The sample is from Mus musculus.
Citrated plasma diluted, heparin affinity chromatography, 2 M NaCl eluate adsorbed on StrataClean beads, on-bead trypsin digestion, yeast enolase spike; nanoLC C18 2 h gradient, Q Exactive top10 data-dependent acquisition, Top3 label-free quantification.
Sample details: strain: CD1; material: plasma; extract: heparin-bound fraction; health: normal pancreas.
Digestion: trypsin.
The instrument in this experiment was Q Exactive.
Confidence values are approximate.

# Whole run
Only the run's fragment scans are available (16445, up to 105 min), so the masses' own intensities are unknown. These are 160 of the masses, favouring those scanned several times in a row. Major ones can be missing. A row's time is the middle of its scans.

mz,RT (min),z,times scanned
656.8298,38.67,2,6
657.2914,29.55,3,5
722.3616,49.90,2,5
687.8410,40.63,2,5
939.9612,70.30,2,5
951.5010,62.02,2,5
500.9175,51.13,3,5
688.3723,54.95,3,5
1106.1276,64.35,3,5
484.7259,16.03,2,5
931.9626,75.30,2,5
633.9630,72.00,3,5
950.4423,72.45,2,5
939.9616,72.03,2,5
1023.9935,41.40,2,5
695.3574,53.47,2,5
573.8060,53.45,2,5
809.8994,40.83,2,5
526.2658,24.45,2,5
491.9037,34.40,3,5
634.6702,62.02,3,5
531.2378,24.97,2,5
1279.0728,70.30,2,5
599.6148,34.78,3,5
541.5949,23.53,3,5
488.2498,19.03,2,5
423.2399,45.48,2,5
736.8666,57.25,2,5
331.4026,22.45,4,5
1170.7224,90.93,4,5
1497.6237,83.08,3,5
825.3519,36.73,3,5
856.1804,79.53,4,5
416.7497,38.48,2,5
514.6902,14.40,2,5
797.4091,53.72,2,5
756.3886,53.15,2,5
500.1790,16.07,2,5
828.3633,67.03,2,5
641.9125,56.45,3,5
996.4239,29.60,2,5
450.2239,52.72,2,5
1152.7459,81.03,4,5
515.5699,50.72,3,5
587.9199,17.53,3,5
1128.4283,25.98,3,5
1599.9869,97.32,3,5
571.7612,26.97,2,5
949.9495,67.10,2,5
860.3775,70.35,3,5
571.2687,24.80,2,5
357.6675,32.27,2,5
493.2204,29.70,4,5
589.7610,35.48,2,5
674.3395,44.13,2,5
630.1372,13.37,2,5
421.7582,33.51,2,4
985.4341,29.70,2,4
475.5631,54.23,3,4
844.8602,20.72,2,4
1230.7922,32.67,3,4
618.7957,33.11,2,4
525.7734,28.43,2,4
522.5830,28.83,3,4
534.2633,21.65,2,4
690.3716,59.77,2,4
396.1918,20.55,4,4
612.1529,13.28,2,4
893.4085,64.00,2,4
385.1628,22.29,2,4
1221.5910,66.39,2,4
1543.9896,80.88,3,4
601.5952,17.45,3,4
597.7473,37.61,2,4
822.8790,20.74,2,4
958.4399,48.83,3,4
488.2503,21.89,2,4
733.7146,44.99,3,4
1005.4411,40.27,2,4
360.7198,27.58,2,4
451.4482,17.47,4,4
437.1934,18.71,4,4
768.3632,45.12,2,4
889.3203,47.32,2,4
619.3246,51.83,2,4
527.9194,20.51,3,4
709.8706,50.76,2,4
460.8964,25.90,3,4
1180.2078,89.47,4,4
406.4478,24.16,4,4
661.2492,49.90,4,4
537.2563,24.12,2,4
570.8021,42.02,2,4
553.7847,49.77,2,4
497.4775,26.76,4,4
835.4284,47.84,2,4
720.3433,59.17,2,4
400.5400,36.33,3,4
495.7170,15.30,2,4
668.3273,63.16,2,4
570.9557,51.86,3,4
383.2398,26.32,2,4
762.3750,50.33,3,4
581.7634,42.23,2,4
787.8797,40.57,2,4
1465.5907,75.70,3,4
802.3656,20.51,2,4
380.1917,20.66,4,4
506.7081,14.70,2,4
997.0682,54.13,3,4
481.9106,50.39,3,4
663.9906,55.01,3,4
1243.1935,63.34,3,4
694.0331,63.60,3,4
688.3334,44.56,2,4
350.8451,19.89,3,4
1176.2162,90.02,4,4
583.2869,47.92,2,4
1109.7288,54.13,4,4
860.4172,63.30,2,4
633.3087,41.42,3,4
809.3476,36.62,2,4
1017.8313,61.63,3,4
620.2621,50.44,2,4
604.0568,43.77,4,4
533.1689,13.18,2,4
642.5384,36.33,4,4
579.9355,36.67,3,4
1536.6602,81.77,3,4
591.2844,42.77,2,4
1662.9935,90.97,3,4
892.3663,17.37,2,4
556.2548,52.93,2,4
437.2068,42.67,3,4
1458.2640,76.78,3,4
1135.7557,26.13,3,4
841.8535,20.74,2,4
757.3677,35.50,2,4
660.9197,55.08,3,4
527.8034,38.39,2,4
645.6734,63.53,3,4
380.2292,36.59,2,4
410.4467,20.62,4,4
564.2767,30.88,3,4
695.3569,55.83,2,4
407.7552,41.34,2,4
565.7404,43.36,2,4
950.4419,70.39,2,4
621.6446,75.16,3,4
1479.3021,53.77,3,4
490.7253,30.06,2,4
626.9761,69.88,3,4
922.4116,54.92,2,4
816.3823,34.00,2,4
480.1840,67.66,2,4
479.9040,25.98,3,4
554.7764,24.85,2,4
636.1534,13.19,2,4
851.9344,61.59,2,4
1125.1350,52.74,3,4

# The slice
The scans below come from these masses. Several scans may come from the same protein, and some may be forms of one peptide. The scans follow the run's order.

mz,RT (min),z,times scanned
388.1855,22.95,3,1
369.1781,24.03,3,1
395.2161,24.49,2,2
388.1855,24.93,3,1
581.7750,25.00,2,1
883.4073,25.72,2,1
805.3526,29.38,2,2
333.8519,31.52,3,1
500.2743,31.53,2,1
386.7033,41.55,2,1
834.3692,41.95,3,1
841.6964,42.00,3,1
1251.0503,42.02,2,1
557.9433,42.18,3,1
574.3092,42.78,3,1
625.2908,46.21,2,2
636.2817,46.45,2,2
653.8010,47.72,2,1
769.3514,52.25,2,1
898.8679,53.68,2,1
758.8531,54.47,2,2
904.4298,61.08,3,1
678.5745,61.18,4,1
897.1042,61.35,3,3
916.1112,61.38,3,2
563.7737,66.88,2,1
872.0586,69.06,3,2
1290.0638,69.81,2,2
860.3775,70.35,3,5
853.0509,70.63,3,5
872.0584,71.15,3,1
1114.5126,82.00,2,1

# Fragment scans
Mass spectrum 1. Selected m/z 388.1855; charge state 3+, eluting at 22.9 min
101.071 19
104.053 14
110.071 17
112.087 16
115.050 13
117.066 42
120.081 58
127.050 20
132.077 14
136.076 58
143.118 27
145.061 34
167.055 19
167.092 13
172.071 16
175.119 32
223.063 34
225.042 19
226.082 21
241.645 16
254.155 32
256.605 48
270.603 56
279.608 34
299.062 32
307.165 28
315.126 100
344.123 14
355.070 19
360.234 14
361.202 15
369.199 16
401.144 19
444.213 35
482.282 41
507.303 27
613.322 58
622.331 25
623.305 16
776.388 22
Best match: SGNQYMLH[Carbamidomethyl]R
Probability: 90%
Alternative assignments: -
Peak annotations: 101.071 = imm(Q), 104.053 = imm(M), 110.071 = imm(H), 112.087 = imm(R-NH3), 117.066 = a2, 127.050 = b2-H2O, 136.076 = imm(Y), 145.061 = b2, 175.119 = y1, 241.645 = y3^2, 307.165 = y4^2, 369.199 = y2, 444.213 = y6-NH3^2, 482.282 = y3, 613.322 = y4, 776.388 = y5

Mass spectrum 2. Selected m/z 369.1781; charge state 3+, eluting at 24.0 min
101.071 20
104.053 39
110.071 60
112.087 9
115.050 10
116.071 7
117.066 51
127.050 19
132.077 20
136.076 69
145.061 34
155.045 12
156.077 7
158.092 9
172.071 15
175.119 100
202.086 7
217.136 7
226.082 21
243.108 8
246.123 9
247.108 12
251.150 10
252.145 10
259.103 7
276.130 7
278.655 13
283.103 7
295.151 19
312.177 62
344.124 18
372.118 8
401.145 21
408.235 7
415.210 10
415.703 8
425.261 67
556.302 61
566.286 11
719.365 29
Compared with scan 1, this peptide measures about 57.02 Da lighter. Shared peaks include that scan's b2 and y1. Shifted by that mass, divided by the ion's charge: that scan's y2 to 312.177, y3 to 425.261, y4 to 556.302, y4^2 to 278.655, y5 to 719.365.
Best match: SGNQYMLHR
Probability: 99%
Alternative assignments: -
Peak annotations: 101.071 = imm(Q), 104.053 = imm(M), 110.071 = imm(H), 112.087 = imm(R-NH3), 117.066 = a2, 127.050 = b2-H2O, 136.076 = imm(Y), 145.061 = b2, 158.092 = y1-NH3, 172.071 = GN internal, 175.119 = y1, 243.108 = NQ internal, 251.150 = LH internal, 259.103 = b3, 278.655 = y4^2, 295.151 = y2-NH3, 312.177 = y2, 408.235 = y3-NH3, 415.703 = y6-NH3^2, 425.261 = y3, 556.302 = y4, 719.365 = y5

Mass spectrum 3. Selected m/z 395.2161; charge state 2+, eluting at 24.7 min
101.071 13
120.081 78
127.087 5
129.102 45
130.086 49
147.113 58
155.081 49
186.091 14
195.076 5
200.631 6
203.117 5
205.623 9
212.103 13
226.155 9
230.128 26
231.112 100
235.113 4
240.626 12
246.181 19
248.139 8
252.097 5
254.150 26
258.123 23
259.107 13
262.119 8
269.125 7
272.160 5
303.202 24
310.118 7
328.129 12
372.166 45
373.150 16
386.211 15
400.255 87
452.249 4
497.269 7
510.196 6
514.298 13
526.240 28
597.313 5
Best match: QFNPGVK
Probability: 99%
Alternative assignments: -
Peak annotations: 101.071 = a1, 120.081 = imm(F), 127.087 = PG-CO internal, 129.102 = y1-H2O, 130.086 = y1-NH3, 147.113 = y1, 155.081 = PG internal, 200.631 = y4^2, 212.103 = NP internal, 246.181 = y2, 248.139 = a2, 254.150 = PGV internal, 258.123 = b2-H2O, 259.107 = b2-NH3, 262.119 = FN internal, 269.125 = NPG internal, 303.202 = y3, 372.166 = b3-H2O, 373.150 = b3-NH3, 386.211 = precursor-H2O^2, 400.255 = y4, 497.269 = y5-NH3, 514.298 = y5, 526.240 = b5-H2O

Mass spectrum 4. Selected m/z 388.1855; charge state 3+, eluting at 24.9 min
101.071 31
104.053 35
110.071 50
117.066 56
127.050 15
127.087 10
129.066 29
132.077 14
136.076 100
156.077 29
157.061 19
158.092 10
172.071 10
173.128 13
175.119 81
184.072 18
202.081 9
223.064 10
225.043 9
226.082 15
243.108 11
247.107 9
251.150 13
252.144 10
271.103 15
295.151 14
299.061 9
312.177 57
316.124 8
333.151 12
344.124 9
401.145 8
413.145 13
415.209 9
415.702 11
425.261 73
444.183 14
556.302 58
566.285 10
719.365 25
Relative to scan 2, the neutral mass is about 57.02 Da heavier. Recurring here: scan 2's y1, y2, y3, y4 and y5. Shifted by that mass: that scan's b2 to 202.081, b3 to 316.124.
Best match: [Carbamidomethyl]-SGNQYMLHR
Probability: 75%
Alternative assignments: -
Peak annotations: 101.071 = imm(Q), 104.053 = imm(M), 110.071 = imm(H), 117.066 = a1, 136.076 = imm(Y), 158.092 = y1-NH3, 172.071 = GN internal, 175.119 = y1, 184.072 = b2-H2O, 202.081 = b2, 243.108 = NQ internal, 251.150 = LH internal, 295.151 = y2-NH3, 312.177 = y2, 316.124 = b3, 415.702 = y6-NH3^2, 425.261 = y3, 444.183 = b4, 556.302 = y4, 719.365 = y5

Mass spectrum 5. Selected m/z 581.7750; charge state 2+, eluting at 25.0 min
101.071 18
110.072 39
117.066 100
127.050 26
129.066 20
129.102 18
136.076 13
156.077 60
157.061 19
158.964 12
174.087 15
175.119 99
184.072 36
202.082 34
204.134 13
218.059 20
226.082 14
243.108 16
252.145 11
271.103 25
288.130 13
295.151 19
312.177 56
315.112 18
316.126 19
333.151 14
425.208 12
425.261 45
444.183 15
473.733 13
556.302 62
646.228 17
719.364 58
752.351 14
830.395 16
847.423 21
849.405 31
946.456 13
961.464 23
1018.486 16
Against scan 2, this peptide measures about 57.02 Da heavier. Shared peaks include that scan's y1, y2, y3, y4 and y5. Shifted by that mass: that scan's b2 to 202.082, b3 to 316.126.
Best match: [Carbamidomethyl]-SGNQYMLHR
Probability: 90%
Alternative assignments: -
Peak annotations: 101.071 = imm(Q), 110.072 = imm(H), 117.066 = a1, 136.076 = imm(Y), 174.087 = a2, 175.119 = y1, 184.072 = b2-H2O, 202.082 = b2, 243.108 = NQ internal, 288.130 = a3, 295.151 = y2-NH3, 312.177 = y2, 316.126 = b3, 425.261 = y3, 444.183 = b4, 556.302 = y4, 719.364 = y5, 830.395 = y6-NH3, 847.423 = y6, 961.464 = y7, 1018.486 = y8

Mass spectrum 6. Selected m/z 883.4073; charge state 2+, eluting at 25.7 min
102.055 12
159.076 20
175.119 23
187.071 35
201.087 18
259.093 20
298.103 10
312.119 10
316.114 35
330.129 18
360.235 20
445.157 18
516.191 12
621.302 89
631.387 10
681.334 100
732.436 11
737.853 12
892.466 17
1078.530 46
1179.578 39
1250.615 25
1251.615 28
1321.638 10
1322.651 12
Best match: DAEEAATGEC[Carbamidomethyl]TATVGKR
Probability: 99%
Alternative assignments: -
Peak annotations: 102.055 = imm(E), 159.076 = a2, 175.119 = y1, 187.071 = b2, 201.087 = AE internal, 259.093 = EE internal, 298.103 = b3-H2O, 312.119 = AEE-H2O internal, 316.114 = b3, 330.129 = AEE internal, 360.235 = y3, 445.157 = b4, 516.191 = b5, 631.387 = y6, 732.436 = y7, 892.466 = y8, 1078.530 = y10, 1179.578 = y11, 1250.615 = y12, 1251.615 = y12 M+1

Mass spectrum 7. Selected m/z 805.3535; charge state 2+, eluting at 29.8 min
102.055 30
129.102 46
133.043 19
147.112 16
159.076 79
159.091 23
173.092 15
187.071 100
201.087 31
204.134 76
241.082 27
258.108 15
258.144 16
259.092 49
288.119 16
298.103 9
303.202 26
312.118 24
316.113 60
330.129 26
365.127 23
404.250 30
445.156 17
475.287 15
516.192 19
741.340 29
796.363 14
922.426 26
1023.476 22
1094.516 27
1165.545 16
Against scan 6, the neutral mass is about 156.11 Da lighter. Shared peaks include that scan's b2, b3, b4 and b5. Moved by the same mass: that scan's y3 to 204.134 (y2 here), y6 to 475.287 (y5 here), y10 to 922.426 (y9 here), y11 to 1023.476 (y10 here), y12 to 1094.516 (y11 here).
Best match: DAEEAATGEC[Carbamidomethyl]TATVGK
Probability: 99%
Alternative assignments: -
Peak annotations: 102.055 = imm(E), 129.102 = y1-H2O, 133.043 = imm(C(cam)), 147.112 = y1, 159.076 = a2, 173.092 = AT internal, 187.071 = b2, 201.087 = AE internal, 204.134 = y2, 241.082 = EE-H2O internal, 258.144 = TVG internal, 259.092 = EE internal, 288.119 = a3, 298.103 = b3-H2O, 303.202 = y3, 312.118 = AEE-H2O internal, 316.113 = b3, 330.129 = AEE internal, 404.250 = y4, 445.156 = b4, 475.287 = y5, 516.192 = b5, 922.426 = y9, 1023.476 = y10, 1094.516 = y11, 1165.545 = y12

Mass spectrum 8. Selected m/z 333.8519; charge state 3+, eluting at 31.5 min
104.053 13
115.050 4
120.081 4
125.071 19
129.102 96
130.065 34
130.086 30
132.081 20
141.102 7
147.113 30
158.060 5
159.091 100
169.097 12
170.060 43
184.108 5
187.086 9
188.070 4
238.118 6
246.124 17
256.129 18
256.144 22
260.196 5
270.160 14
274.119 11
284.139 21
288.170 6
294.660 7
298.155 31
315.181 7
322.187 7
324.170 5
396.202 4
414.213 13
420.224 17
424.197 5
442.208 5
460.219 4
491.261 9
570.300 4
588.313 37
Best match: PWKPASWK
Probability: 99%
Alternative assignments: -
Peak annotations: 129.102 = y1-H2O, 130.086 = y1-NH3, 147.113 = y1, 159.091 = imm(W), 238.118 = PAS-H2O internal, 256.129 = PAS internal, 256.144 = a2, 284.139 = b2, 294.660 = y5^2, 315.181 = y2-H2O, 420.224 = y3, 442.208 = PASW internal, 491.261 = y4, 570.300 = y5-H2O, 588.313 = y5

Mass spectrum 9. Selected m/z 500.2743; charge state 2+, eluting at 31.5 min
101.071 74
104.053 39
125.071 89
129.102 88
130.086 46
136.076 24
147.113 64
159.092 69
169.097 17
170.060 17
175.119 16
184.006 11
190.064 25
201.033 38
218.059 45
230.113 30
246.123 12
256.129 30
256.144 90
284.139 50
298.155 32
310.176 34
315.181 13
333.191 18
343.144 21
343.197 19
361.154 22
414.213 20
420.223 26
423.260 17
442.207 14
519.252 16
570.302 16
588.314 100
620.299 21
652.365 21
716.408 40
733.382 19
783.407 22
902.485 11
Same neutral mass as scan 8, in a different charge state and at about the same time. The peaks in common include that scan's b2, y1, y3 and y5.
Best match: PWKPASWK
Probability: 99%
Alternative assignments: -
Peak annotations: 129.102 = y1-H2O, 130.086 = y1-NH3, 147.113 = y1, 159.092 = imm(W), 256.129 = PAS internal, 256.144 = a2, 284.139 = b2, 315.181 = y2-H2O, 333.191 = y2, 420.223 = y3, 442.207 = PASW internal, 570.302 = y5-H2O, 588.314 = y5, 716.408 = y6, 902.485 = y7

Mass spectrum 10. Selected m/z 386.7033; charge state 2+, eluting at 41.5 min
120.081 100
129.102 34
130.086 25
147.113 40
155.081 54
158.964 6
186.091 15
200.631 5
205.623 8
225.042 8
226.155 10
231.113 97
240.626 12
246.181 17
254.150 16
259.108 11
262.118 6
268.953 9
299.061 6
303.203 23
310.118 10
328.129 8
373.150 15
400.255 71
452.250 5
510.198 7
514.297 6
Relative to scan 3, the neutral mass is about 17.03 Da lighter. The peaks in common include that scan's y1, y2, y3, y4, y4^2 and y5.
Best match: [Gln->pyro-Glu]-QFNPGVK
Probability: 99%
Alternative assignments: -
Peak annotations: 120.081 = imm(F), 129.102 = y1-H2O, 130.086 = y1-NH3, 147.113 = y1, 155.081 = PG internal, 200.631 = y4^2, 231.113 = a2, 246.181 = y2, 254.150 = PGV internal, 259.108 = b2, 262.118 = FN internal, 303.203 = y3, 373.150 = b3, 400.255 = y4, 510.198 = b5-NH3, 514.297 = y5

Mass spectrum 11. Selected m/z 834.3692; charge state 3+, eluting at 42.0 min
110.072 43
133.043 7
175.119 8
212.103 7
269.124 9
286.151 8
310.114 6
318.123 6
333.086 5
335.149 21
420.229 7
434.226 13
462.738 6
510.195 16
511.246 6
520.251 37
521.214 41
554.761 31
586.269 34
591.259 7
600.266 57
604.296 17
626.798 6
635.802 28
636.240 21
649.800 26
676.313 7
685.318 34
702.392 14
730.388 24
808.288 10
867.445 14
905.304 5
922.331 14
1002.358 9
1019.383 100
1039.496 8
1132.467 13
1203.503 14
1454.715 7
Best match: ERFPSLHGDC[Carbamidomethyl]VALPNGDDGEC[Carbamidomethyl]R
Probability: 99%
Alternative assignments: -
Peak annotations: 110.072 = imm(H), 133.043 = imm(C(cam)), 175.119 = y1, 212.103 = PN internal, 269.124 = b2-NH3, 286.151 = b2, 310.114 = y5-NH3^2, 318.123 = y2-NH3, 333.086 = GDC[Carbamidomethyl] internal, 335.149 = y2, 434.226 = b7^2, 462.738 = b8^2, 510.195 = y9^2, 511.246 = b9-H2O^2, 520.251 = b9^2, 521.214 = y4, 591.259 = b10-H2O^2, 600.266 = b10^2, 636.240 = y5, 649.800 = b11^2, 676.313 = b12-H2O^2, 685.318 = b12^2, 702.392 = a6, 730.388 = b6, 808.288 = y7, 867.445 = b7, 905.304 = y8-NH3, 922.331 = y8, 1002.358 = y9-NH3, 1019.383 = y9, 1039.496 = b9, 1132.467 = y10, 1203.503 = y11

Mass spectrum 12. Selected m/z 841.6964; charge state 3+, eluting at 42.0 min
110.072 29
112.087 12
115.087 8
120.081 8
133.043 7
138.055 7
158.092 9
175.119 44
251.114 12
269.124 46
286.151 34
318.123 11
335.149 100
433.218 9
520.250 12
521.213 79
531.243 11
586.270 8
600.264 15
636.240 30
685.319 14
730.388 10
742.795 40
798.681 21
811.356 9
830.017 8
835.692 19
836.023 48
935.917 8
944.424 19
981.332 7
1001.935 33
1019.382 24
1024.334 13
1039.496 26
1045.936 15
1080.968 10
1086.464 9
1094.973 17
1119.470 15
Best match: ERFPSLHGDC[Carbamidomethyl]VALPNGDDGEC[Carbamidomethyl]R with a sodium ion in place of a proton (+21.982 Da); the site is not settled
Probability: 40%
Alternative assignments: -
Peak annotations: 110.072 = imm(H), 112.087 = imm(R-NH3), 120.081 = imm(F), 133.043 = imm(C(cam)), 158.092 = y1-NH3, 175.119 = y1, 269.124 = b2-NH3, 286.151 = b2, 318.123 = y2-NH3, 335.149 = y2, 433.218 = b3, 520.250 = b9^2, 521.213 = y4, 600.264 = b10^2, 636.240 = y5, 685.319 = b12^2, 730.388 = b6, 742.795 = y13^2, 798.681 = y21^3, 835.692 = precursor-H2O^3, 836.023 = precursor-NH3^3, 935.917 = b17-NH3^2, 944.424 = b17^2, 1001.935 = b18^2, 1024.334 = y9-NH3, 1039.496 = b9, 1045.936 = y19^2, 1086.464 = b20-NH3^2, 1094.973 = b20^2, 1119.470 = y20^2

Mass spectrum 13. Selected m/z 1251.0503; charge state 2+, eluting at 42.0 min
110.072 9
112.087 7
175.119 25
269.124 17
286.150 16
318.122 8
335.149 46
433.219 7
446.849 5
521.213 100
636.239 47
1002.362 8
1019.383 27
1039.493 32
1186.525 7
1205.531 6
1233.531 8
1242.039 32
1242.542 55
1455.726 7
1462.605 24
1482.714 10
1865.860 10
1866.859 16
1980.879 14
Same neutral mass as scan 11, in a different charge state and at about the same time. The peaks in common include scan 11's b2, b9, y1, y2, y4, y5 and y9.
Best match: ERFPSLHGDC[Carbamidomethyl]VALPNGDDGEC[Carbamidomethyl]R
Probability: 90%
Alternative assignments: -
Peak annotations: 110.072 = imm(H), 112.087 = imm(R-NH3), 175.119 = y1, 269.124 = b2-NH3, 286.150 = b2, 318.122 = y2-NH3, 335.149 = y2, 433.219 = b3, 521.213 = y4, 636.239 = y5, 1002.362 = y9-NH3, 1019.383 = y9, 1039.493 = b9, 1186.525 = y21^2, 1242.039 = precursor-H2O^2, 1242.542 = precursor-NH3^2, 1462.605 = y13, 1482.714 = b13, 1865.860 = b17, 1866.859 = b17 M+1, 1980.879 = b18

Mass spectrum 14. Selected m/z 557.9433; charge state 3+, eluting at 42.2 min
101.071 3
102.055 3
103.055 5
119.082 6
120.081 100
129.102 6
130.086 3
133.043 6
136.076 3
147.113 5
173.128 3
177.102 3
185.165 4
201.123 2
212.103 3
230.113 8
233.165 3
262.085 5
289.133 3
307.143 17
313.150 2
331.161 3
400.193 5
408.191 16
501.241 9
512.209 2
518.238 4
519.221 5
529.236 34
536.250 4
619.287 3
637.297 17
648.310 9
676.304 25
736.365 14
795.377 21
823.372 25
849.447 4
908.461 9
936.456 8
Best match: RENEFFIVTQTC[Carbamidomethyl]K
Probability: 99%
Alternative assignments: -
Peak annotations: 101.071 = imm(Q), 102.055 = imm(E), 120.081 = imm(F), 129.102 = y1-H2O, 130.086 = y1-NH3, 133.043 = imm(C(cam)), 147.113 = y1, 173.128 = VT-CO internal, 201.123 = VT internal, 212.103 = TQ-H2O internal, 230.113 = TQ internal, 262.085 = TC[Carbamidomethyl] internal, 289.133 = y2-H2O, 307.143 = y2, 313.150 = TQT-H2O internal, 331.161 = TQT internal, 400.193 = b3, 408.191 = y3, 501.241 = a4, 512.209 = b4-NH3, 518.238 = y4-H2O, 519.221 = y4-NH3, 529.236 = b4, 536.250 = y4, 619.287 = y5-H2O, 637.297 = y5, 648.310 = a5, 676.304 = b5, 736.365 = y6, 795.377 = a6, 823.372 = b6, 849.447 = y7, 908.461 = a7, 936.456 = b7

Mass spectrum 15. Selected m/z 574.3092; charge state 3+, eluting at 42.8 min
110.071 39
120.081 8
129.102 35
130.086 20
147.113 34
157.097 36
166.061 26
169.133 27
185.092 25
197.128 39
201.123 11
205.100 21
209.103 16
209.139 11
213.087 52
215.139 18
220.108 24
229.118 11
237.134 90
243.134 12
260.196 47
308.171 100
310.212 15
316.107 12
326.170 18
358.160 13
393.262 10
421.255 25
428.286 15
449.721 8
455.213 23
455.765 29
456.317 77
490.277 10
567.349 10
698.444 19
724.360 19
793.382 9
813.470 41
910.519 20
Best match: VHAISTDSPDLEPVLK
Probability: 99%
Alternative assignments: -
Peak annotations: 110.071 = imm(H), 129.102 = y1-H2O, 130.086 = y1-NH3, 147.113 = y1, 157.097 = SP-CO internal, 169.133 = PV-CO internal, 185.092 = SP internal, 197.128 = PV internal, 201.123 = IS internal, 209.103 = HA internal, 209.139 = a2, 213.087 = PD internal, 215.139 = LE-CO internal, 229.118 = DL internal, 237.134 = b2, 243.134 = LE internal, 260.196 = y2, 308.171 = b3, 310.212 = PVL internal, 326.170 = PDL internal, 358.160 = DLE internal, 393.262 = a4, 421.255 = b4, 455.213 = PDLE internal, 455.765 = y8^2, 456.317 = y4, 490.277 = b5-H2O, 567.349 = y5-H2O, 698.444 = y6, 724.360 = b7, 793.382 = b8-H2O, 813.470 = y7, 910.519 = y8

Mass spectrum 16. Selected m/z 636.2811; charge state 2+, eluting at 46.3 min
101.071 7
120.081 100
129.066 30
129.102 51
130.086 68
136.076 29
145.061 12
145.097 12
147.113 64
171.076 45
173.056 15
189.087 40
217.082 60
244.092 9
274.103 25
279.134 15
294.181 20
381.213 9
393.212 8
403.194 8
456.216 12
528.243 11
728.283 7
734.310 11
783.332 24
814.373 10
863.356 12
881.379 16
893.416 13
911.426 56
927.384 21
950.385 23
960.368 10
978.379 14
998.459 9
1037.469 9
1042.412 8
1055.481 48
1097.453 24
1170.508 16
Best match: no reliable match

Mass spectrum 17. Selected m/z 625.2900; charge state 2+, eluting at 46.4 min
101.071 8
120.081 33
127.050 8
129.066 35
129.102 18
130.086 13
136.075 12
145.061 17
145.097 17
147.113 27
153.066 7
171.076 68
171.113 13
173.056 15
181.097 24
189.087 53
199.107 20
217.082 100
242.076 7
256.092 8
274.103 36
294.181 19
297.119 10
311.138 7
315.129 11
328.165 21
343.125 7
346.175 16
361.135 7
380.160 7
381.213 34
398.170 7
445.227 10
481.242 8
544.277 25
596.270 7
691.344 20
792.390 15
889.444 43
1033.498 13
Best match: TDGSPTFYSFK
Probability: 99%
Alternative assignments: -
Peak annotations: 120.081 = imm(F), 127.050 = GS-H2O internal, 129.102 = y1-H2O, 130.086 = y1-NH3, 136.075 = imm(Y), 145.061 = GS internal, 147.113 = y1, 171.113 = PT-CO internal, 173.056 = DG internal, 181.097 = PT-H2O internal, 189.087 = a2, 199.107 = PT internal, 217.082 = b2, 256.092 = b3-H2O, 274.103 = b3, 294.181 = y2, 311.138 = FY internal, 343.125 = b4-H2O, 346.175 = y5^2, 361.135 = b4, 380.160 = FYS-H2O internal, 381.213 = y3, 398.170 = FYS internal, 445.227 = y7^2, 544.277 = y4, 596.270 = PTFYS internal, 691.344 = y5, 792.390 = y6, 889.444 = y7, 1033.498 = y9

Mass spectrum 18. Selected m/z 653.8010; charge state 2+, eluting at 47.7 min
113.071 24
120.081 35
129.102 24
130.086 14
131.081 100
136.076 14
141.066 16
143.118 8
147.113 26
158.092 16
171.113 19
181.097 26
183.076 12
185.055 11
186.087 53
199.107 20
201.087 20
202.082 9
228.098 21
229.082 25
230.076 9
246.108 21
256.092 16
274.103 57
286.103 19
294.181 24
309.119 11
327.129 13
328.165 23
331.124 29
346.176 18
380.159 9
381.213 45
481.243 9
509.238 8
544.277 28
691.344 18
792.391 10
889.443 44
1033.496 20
Relative to scan 17, the neutral mass is about 57.02 Da heavier. Recurring here: that scan's y2, y3, y4, y5, y5^2, y6, y7 and y9. Moved by the same mass: that scan's b2 to 274.103, b3 to 331.124.
Best match: [Carbamidomethyl]-TDGSPTFYSFK
Probability: 65%
Alternative assignments: -
Peak annotations: 120.081 = imm(F), 129.102 = y1-H2O, 130.086 = y1-NH3, 131.081 = a1, 136.076 = imm(Y), 147.113 = y1, 171.113 = PT-CO internal, 181.097 = PT-H2O internal, 199.107 = PT internal, 246.108 = a2, 256.092 = b2-H2O, 274.103 = b2, 294.181 = y2, 331.124 = b3, 346.176 = y5^2, 381.213 = y3, 509.238 = PTFY internal, 544.277 = y4, 691.344 = y5, 792.391 = y6, 889.443 = y7, 1033.496 = y9

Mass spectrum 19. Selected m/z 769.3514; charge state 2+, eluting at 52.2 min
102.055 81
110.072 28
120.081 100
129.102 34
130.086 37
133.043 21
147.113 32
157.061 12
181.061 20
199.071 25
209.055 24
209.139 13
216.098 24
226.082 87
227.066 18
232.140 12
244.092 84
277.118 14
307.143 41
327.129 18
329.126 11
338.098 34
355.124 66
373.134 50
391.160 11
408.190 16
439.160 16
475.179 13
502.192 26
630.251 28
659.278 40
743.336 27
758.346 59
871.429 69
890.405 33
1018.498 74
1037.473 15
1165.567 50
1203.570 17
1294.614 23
Best match: no peptide assigned

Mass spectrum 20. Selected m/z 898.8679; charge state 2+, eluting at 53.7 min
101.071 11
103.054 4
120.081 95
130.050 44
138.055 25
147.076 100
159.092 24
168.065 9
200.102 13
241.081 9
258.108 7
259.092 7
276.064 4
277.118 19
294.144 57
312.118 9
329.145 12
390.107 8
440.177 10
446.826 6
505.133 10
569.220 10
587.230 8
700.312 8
Best match: EEAQEIDC[Carbamidomethyl]NDEAVFQ
Probability: 90%
Alternative assignments: -
Peak annotations: 101.071 = imm(Q), 120.081 = imm(F), 130.050 = y1-NH3, 147.076 = y1, 200.102 = AQ internal, 241.081 = b2-H2O, 258.108 = QE internal, 259.092 = b2, 276.064 = DC[Carbamidomethyl] internal, 277.118 = y2-NH3, 294.144 = y2, 312.118 = b3-H2O, 329.145 = EAQ internal, 390.107 = DC[Carbamidomethyl]N internal, 440.177 = b4-H2O, 505.133 = DC[Carbamidomethyl]ND internal, 569.220 = b5-H2O, 587.230 = b5, 700.312 = b6

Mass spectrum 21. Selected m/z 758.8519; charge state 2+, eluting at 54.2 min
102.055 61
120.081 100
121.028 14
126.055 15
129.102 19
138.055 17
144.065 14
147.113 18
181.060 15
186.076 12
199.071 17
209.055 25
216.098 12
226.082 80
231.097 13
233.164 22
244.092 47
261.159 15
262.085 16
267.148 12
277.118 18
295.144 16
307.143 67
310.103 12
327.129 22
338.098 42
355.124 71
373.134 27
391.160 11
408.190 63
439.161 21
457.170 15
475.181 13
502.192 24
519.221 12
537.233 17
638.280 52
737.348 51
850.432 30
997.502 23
Compared with scan 14, the neutral mass is about 155.12 Da lighter. The peaks in common include that scan's y1, y2 and y3.
Best match: ENEFFIVTQ[Deamidated]TC[Carbamidomethyl]K
Probability: 99%
Alternative assignments: -
Peak annotations: 102.055 = a1, 120.081 = imm(F), 129.102 = y1-H2O, 147.113 = y1, 216.098 = a2, 226.082 = b2-H2O, 231.097 = TQ[Deamidated] internal, 233.164 = FI-CO internal, 244.092 = b2, 261.159 = FI internal, 262.085 = TC[Carbamidomethyl] internal, 267.148 = FF-CO internal, 277.118 = EF internal, 295.144 = FF internal, 307.143 = y2, 355.124 = b3-H2O, 373.134 = b3, 391.160 = y3-NH3, 408.190 = y3, 502.192 = b4-H2O, 519.221 = y4-H2O, 537.233 = y4, 638.280 = y5, 737.348 = y6, 850.432 = y7, 997.502 = y8

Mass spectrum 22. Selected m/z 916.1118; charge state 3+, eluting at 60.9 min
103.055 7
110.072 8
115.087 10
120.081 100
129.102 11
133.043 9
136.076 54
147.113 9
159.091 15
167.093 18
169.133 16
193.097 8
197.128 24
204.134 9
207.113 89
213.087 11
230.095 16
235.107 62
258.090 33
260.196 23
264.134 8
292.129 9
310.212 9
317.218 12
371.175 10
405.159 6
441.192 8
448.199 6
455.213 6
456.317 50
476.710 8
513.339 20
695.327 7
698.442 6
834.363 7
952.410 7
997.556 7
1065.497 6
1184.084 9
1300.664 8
Best match: AYFPC[Carbamidomethyl]IGC[Carbamidomethyl]VH[Carbamidomethyl]AISTDSPDLEPVLK
Probability: 20%
Alternative assignments: [Carbamidomethyl]-AYFPC[Carbamidomethyl]IGC[Carbamidomethyl]VHAISTDSPDLEPVLK [15%]
The fragments leave the site open.
Peak annotations, assuming the first: 110.072 = imm(H), 120.081 = imm(F), 129.102 = y1-H2O, 133.043 = imm(C(cam)), 136.076 = imm(Y), 147.113 = y1, 169.133 = PV-CO internal, 197.128 = PV internal, 207.113 = a2, 213.087 = PD internal, 230.095 = PC[Carbamidomethyl]-CO internal, 235.107 = b2, 258.090 = PC[Carbamidomethyl] internal, 260.196 = y2, 310.212 = PVL internal, 371.175 = PC[Carbamidomethyl]I internal, 405.159 = FPC[Carbamidomethyl] internal, 455.213 = PDLE internal, 456.317 = y4, 698.442 = y6, 997.556 = y9, 1300.664 = y12

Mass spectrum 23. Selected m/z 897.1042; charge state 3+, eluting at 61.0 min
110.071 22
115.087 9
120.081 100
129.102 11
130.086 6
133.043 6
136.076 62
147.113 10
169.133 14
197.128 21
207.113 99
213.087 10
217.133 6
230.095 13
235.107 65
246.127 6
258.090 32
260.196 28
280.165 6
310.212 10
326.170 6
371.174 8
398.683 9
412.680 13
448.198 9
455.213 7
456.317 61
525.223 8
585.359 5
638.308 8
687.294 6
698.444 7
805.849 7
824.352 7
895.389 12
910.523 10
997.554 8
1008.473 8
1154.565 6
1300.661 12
Relative to scan 15, the neutral mass is about 968.38 Da heavier. Recurring here: that scan's y1, y2, y4, y6 and y8.
Best match: AYFPC[Carbamidomethyl]IGC[Carbamidomethyl]VHAISTDSPDLEPVLK
Probability: 90%
Alternative assignments: -
Peak annotations: 110.071 = imm(H), 120.081 = imm(F), 129.102 = y1-H2O, 130.086 = y1-NH3, 133.043 = imm(C(cam)), 136.076 = imm(Y), 147.113 = y1, 169.133 = PV-CO internal, 197.128 = PV internal, 207.113 = a2, 213.087 = PD internal, 230.095 = PC[Carbamidomethyl]-CO internal, 235.107 = b2, 258.090 = PC[Carbamidomethyl] internal, 260.196 = y2, 310.212 = PVL internal, 326.170 = PDL internal, 371.174 = PC[Carbamidomethyl]I internal, 455.213 = PDLE internal, 456.317 = y4, 585.359 = y5, 687.294 = PC[Carbamidomethyl]IGC[Carbamidomethyl]V internal, 698.444 = y6, 910.523 = y8, 997.554 = y9, 1154.565 = y21^2, 1300.661 = y12

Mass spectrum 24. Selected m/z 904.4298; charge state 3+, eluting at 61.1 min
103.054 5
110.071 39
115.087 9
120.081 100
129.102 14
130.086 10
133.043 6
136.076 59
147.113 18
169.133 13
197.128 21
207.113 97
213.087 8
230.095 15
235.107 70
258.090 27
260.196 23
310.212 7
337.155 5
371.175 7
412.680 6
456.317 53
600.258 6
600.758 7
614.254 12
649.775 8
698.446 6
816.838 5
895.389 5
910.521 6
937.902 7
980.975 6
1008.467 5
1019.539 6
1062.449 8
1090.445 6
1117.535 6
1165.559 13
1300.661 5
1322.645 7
Best match: unassigned

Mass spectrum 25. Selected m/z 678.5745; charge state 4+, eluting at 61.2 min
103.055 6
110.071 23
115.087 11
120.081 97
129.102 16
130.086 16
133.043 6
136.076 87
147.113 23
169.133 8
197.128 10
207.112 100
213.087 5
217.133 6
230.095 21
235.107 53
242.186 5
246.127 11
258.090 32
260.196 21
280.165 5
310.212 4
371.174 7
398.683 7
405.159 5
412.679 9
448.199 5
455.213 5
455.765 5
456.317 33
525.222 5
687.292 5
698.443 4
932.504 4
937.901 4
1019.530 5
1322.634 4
Best match: AYFPC[Carbamidomethyl]IGC[Carbamidomethyl]VHAISTDSPDLEPVLK with a sodium ion in place of a proton (+21.982 Da); the site is not settled
Probability: 40%
Alternative assignments: -
Peak annotations: 110.071 = imm(H), 120.081 = imm(F), 129.102 = y1-H2O, 130.086 = y1-NH3, 133.043 = imm(C(cam)), 136.076 = imm(Y), 147.113 = y1, 169.133 = PV-CO internal, 197.128 = PV internal, 207.112 = a2, 230.095 = PC[Carbamidomethyl]-CO internal, 235.107 = b2, 242.186 = y2-H2O, 258.090 = PC[Carbamidomethyl] internal, 260.196 = y2, 310.212 = PVL internal, 371.174 = PC[Carbamidomethyl]I internal, 405.159 = FPC[Carbamidomethyl] internal, 456.317 = y4, 687.292 = PC[Carbamidomethyl]IGC[Carbamidomethyl]V internal, 698.443 = y6, 932.504 = y8, 1019.530 = y9, 1322.634 = y12

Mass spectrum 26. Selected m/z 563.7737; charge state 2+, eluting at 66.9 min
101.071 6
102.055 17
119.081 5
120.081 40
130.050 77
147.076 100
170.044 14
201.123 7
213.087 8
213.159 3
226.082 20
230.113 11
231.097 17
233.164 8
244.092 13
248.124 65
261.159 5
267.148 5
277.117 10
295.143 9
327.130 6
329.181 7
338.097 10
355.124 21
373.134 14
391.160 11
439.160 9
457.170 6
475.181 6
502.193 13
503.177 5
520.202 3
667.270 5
Against scan 21, the neutral mass is about 390.16 Da lighter. The peaks in common include scan 21's b2 and b3. Shifted by that mass: that scan's y4 to 147.076 (y1 here), y5 to 248.124 (y2 here).
Best match: ENEFFIVTQ
Probability: 99%
Alternative assignments: -
Peak annotations: 101.071 = imm(Q), 102.055 = a1, 120.081 = imm(F), 130.050 = y1-NH3, 147.076 = y1, 201.123 = VT internal, 213.159 = IV internal, 226.082 = b2-H2O, 230.113 = y2-H2O, 231.097 = y2-NH3, 233.164 = FI-CO internal, 244.092 = b2, 248.124 = y2, 261.159 = FI internal, 267.148 = FF-CO internal, 277.117 = EF internal, 295.143 = FF internal, 329.181 = y3-H2O, 355.124 = b3-H2O, 373.134 = b3, 391.160 = NEF internal, 502.193 = b4-H2O, 503.177 = b4-NH3, 520.202 = b4, 667.270 = b5

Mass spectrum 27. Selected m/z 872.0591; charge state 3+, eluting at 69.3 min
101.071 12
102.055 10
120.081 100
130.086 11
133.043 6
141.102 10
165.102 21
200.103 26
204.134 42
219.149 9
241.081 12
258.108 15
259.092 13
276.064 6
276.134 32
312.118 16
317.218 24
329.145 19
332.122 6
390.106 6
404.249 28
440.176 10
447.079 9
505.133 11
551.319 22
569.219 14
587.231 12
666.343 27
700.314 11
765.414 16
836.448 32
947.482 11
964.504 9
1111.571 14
Best match: none found

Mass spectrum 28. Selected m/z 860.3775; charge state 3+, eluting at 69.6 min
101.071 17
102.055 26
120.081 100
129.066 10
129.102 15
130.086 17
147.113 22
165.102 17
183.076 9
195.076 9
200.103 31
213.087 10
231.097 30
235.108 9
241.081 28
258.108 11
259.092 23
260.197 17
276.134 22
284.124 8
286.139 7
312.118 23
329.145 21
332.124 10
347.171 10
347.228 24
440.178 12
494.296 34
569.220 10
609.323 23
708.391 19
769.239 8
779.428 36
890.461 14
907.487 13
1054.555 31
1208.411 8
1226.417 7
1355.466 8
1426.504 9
Best match: EEAQEIDC[Carbamidomethyl]NDEAVFQAVDFSLK with a sodium ion in place of a proton (+21.982 Da); the site is not settled
Probability: 90%
Alternative assignments: -
Peak annotations: 101.071 = imm(Q), 102.055 = a1, 120.081 = imm(F), 129.102 = y1-H2O, 130.086 = y1-NH3, 147.113 = y1, 200.103 = AQ internal, 231.097 = a2, 235.108 = FS internal, 241.081 = b2-H2O, 258.108 = QE internal, 259.092 = b2, 260.197 = y2, 276.134 = FQ internal, 286.139 = AVD internal, 312.118 = b3-H2O, 329.145 = EAQ internal, 347.171 = FQA internal, 347.228 = y3, 440.178 = b4-H2O, 494.296 = y4, 569.220 = b5-H2O, 609.323 = y5, 708.391 = y6, 779.428 = y7, 890.461 = y8-NH3, 907.487 = y8, 1054.555 = y9, 1208.411 = b10-H2O, 1226.417 = b10, 1355.466 = b11, 1426.504 = b12

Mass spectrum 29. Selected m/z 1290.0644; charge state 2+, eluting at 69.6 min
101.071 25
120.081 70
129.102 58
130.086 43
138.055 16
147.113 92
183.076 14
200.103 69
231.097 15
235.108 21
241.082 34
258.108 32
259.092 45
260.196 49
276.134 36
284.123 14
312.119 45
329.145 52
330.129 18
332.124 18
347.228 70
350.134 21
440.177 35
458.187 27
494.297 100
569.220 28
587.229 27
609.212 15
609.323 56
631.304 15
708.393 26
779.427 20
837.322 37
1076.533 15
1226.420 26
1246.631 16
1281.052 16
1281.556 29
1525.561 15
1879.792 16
Same neutral mass as scan 28, at another charge and at about the same time. A modification may sit on another residue here, which would move the fragments between the two sites. Recurring here: that scan's b10, y1, y2, y3, y4, y5, y6 and y7.
Best match: EEAQEIDC[Carbamidomethyl]NDEAVFQAVDFSLK + a sodium ion in place of a proton (+21.982 Da) (site open)
Probability: 90%
Alternative assignments: -
Peak annotations: 101.071 = imm(Q), 120.081 = imm(F), 129.102 = y1-H2O, 130.086 = y1-NH3, 147.113 = y1, 200.103 = AQ internal, 231.097 = a2, 235.108 = FS internal, 241.082 = b2-H2O, 258.108 = QE internal, 259.092 = b2, 260.196 = y2, 276.134 = FQ internal, 312.119 = b3-H2O, 329.145 = EAQ internal, 330.129 = b3, 332.124 = DFS-H2O internal, 347.228 = y3, 350.134 = DFS internal, 440.177 = b4-H2O, 458.187 = b4, 494.297 = y4, 569.220 = b5-H2O, 587.229 = b5, 609.323 = y5, 708.393 = y6, 779.427 = y7, 837.322 = b7, 1226.420 = b10, 1281.052 = precursor-H2O^2, 1281.556 = precursor-NH3^2, 1525.561 = b13

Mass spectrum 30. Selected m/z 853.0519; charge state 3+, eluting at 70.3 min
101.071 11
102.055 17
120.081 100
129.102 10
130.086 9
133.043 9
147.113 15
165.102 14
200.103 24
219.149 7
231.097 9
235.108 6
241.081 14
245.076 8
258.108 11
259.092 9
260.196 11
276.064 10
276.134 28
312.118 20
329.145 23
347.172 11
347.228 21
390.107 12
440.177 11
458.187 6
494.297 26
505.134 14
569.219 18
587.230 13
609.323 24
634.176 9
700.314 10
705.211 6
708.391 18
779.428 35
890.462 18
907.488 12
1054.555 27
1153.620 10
Relative to scan 28, the neutral mass is about 21.98 Da lighter. The peaks in common include scan 28's y2, y3, y4, y5, y6, y7, y8 and y9.
Best match: EEAQEIDC[Carbamidomethyl]NDEAVFQAVDFSLK
Probability: 99%
Alternative assignments: -
Peak annotations: 101.071 = imm(Q), 102.055 = a1, 120.081 = imm(F), 129.102 = y1-H2O, 130.086 = y1-NH3, 133.043 = imm(C(cam)), 147.113 = y1, 200.103 = AQ internal, 231.097 = a2, 235.108 = FS internal, 241.081 = b2-H2O, 245.076 = DE internal, 258.108 = QE internal, 259.092 = b2, 260.196 = y2, 276.064 = DC[Carbamidomethyl] internal, 276.134 = FQ internal, 312.118 = b3-H2O, 329.145 = EAQ internal, 347.172 = FQA internal, 347.228 = y3, 390.107 = DC[Carbamidomethyl]N internal, 440.177 = b4-H2O, 458.187 = b4, 494.297 = y4, 505.134 = DC[Carbamidomethyl]ND internal, 569.219 = b5-H2O, 587.230 = b5, 609.323 = y5, 700.314 = b6, 708.391 = y6, 779.428 = y7, 890.462 = y8-NH3, 907.488 = y8, 1054.555 = y9, 1153.620 = y10

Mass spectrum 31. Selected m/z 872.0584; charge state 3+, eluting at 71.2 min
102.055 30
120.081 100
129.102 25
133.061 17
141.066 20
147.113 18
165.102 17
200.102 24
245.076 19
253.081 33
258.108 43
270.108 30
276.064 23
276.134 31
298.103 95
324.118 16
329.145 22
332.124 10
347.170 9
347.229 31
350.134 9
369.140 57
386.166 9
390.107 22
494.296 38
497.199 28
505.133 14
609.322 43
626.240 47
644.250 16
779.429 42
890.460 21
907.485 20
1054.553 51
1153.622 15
Compared with scan 30, the neutral mass is about 57.02 Da heavier. Recurring here: scan 30's y1, y3, y4, y5, y7, y8, y9 and y10. Shifted by that mass: that scan's b5 to 644.250 (b6 here).
Best match: GEEAQEIDC[Carbamidomethyl]NDEAVFQAVDFSLK
Probability: 75%
Alternative assignments: EGEAQEIDC[Carbamidomethyl]NDEAVFQAVDFSLK [15%]
These differ by one swap of neighbours.
Peak annotations, assuming the first: 102.055 = imm(E), 120.081 = imm(F), 129.102 = y1-H2O, 147.113 = y1, 200.102 = AQ internal, 245.076 = DE internal, 258.108 = QE internal, 276.064 = DC[Carbamidomethyl] internal, 276.134 = FQ internal, 298.103 = b3-H2O, 329.145 = EAQ internal, 332.124 = DFS-H2O internal, 347.170 = FQA internal, 347.229 = y3, 350.134 = DFS internal, 369.140 = b4-H2O, 390.107 = DC[Carbamidomethyl]N internal, 494.296 = y4, 497.199 = b5-H2O, 505.133 = DC[Carbamidomethyl]ND internal, 609.322 = y5, 626.240 = b6-H2O, 644.250 = b6, 779.429 = y7, 890.460 = y8-NH3, 907.485 = y8, 1054.553 = y9, 1153.622 = y10

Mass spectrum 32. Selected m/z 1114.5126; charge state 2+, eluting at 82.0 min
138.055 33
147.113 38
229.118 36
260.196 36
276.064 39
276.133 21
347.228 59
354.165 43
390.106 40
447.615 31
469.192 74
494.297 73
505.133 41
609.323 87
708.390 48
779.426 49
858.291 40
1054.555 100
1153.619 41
Against scan 30, the neutral mass is about 329.12 Da lighter. Shared peaks include scan 30's y2, y3, y4, y5, y6, y7, y9 and y10.
Best match: QEIDC[Carbamidomethyl]NDEAVFQAVDFSLK
Probability: 99%
Alternative assignments: -
Peak annotations: 147.113 = y1, 229.118 = ID internal, 260.196 = y2, 276.064 = DC[Carbamidomethyl] internal, 276.133 = FQ internal, 347.228 = y3, 354.165 = b3-NH3, 390.106 = DC[Carbamidomethyl]N internal, 469.192 = b4-NH3, 494.297 = y4, 505.133 = DC[Carbamidomethyl]ND internal, 609.323 = y5, 708.390 = y6, 779.426 = y7, 858.291 = b7-NH3, 1054.555 = y9, 1153.619 = y10

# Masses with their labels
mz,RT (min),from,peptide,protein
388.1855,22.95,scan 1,SGNQYMLH[Carbamidomethyl]R,Kng1
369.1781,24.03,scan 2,SGNQYMLHR,Kng1
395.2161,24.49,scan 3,QFNPGVK,Kng1
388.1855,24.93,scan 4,[Carbamidomethyl]-SGNQYMLHR (uncertain),"Kng1, if the peptide is right"
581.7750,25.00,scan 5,[Carbamidomethyl]-SGNQYMLHR,Kng1
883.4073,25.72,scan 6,DAEEAATGEC[Carbamidomethyl]TATVGKR,Kng1
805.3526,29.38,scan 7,DAEEAATGEC[Carbamidomethyl]TATVGK,Kng1
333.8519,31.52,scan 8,PWKPASWK,a variant or close relative of Kng1
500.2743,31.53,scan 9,PWKPASWK,a variant or close relative of Kng1
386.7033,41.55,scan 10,[Gln->pyro-Glu]-QFNPGVK,Kng1
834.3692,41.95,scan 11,ERFPSLHGDC[Carbamidomethyl]VALPNGDDGEC[Carbamidomethyl]R,Kng1
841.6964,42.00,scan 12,"ERFPSLHGDC[Carbamidomethyl]VALPNGDDGEC[Carbamidomethyl]R and a sodium ion in place of a proton (+21.982 Da), position not fixed by the fragments (only a guess)","Kng1, if the peptide is right"
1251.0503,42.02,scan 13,ERFPSLHGDC[Carbamidomethyl]VALPNGDDGEC[Carbamidomethyl]R,Kng1
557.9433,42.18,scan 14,RENEFFIVTQTC[Carbamidomethyl]K,Kng1
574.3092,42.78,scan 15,VHAISTDSPDLEPVLK,Kng1
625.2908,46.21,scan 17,TDGSPTFYSFK,Kng1
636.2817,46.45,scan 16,unassigned,-
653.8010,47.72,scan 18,[Carbamidomethyl]-TDGSPTFYSFK (uncertain),"Kng1, if the peptide is right"
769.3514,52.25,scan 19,unassigned,-
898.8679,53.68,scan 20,EEAQEIDC[Carbamidomethyl]NDEAVFQ,Kng1
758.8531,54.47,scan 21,ENEFFIVTQ[Deamidated]TC[Carbamidomethyl]K,Kng1
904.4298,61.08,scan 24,unassigned,-
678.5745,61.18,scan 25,"AYFPC[Carbamidomethyl]IGC[Carbamidomethyl]VHAISTDSPDLEPVLK and a sodium ion in place of a proton (+21.982 Da), position not fixed by the fragments (only a guess)","Kng1, if the peptide is right"
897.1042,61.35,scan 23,AYFPC[Carbamidomethyl]IGC[Carbamidomethyl]VHAISTDSPDLEPVLK,Kng1
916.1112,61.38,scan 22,AYFPC[Carbamidomethyl]IGC[Carbamidomethyl]VH[Carbamidomethyl]AISTDSPDLEPVLK (only a guess),"Kng1, if the peptide is right"
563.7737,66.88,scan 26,ENEFFIVTQ,Kng1
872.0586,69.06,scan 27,unassigned,-
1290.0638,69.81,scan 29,"EEAQEIDC[Carbamidomethyl]NDEAVFQAVDFSLK plus a sodium ion in place of a proton (+21.982 Da), site not determined",Kng1
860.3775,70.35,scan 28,EEAQEIDC[Carbamidomethyl]NDEAVFQAVDFSLK with a sodium ion in place of a proton (+21.982 Da); the site is not settled,Kng1
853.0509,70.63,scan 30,EEAQEIDC[Carbamidomethyl]NDEAVFQAVDFSLK,Kng1
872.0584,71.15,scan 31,GEEAQEIDC[Carbamidomethyl]NDEAVFQAVDFSLK (uncertain),"Kng1, if the peptide is right"
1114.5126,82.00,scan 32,QEIDC[Carbamidomethyl]NDEAVFQAVDFSLK,Kng1

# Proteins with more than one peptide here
- Scans 1, 2, 3, 5, 6, 7, 8, 9, 10, 11, 13, 14, 15, 17, 20, 21, 23, 26, 28, 29, 30 and 32: 15 peptides of Kininogen-1 (Kng1, O08677) or of its close relatives. Scans 4, 12, 18, 22, 25 and 31 may belong here too.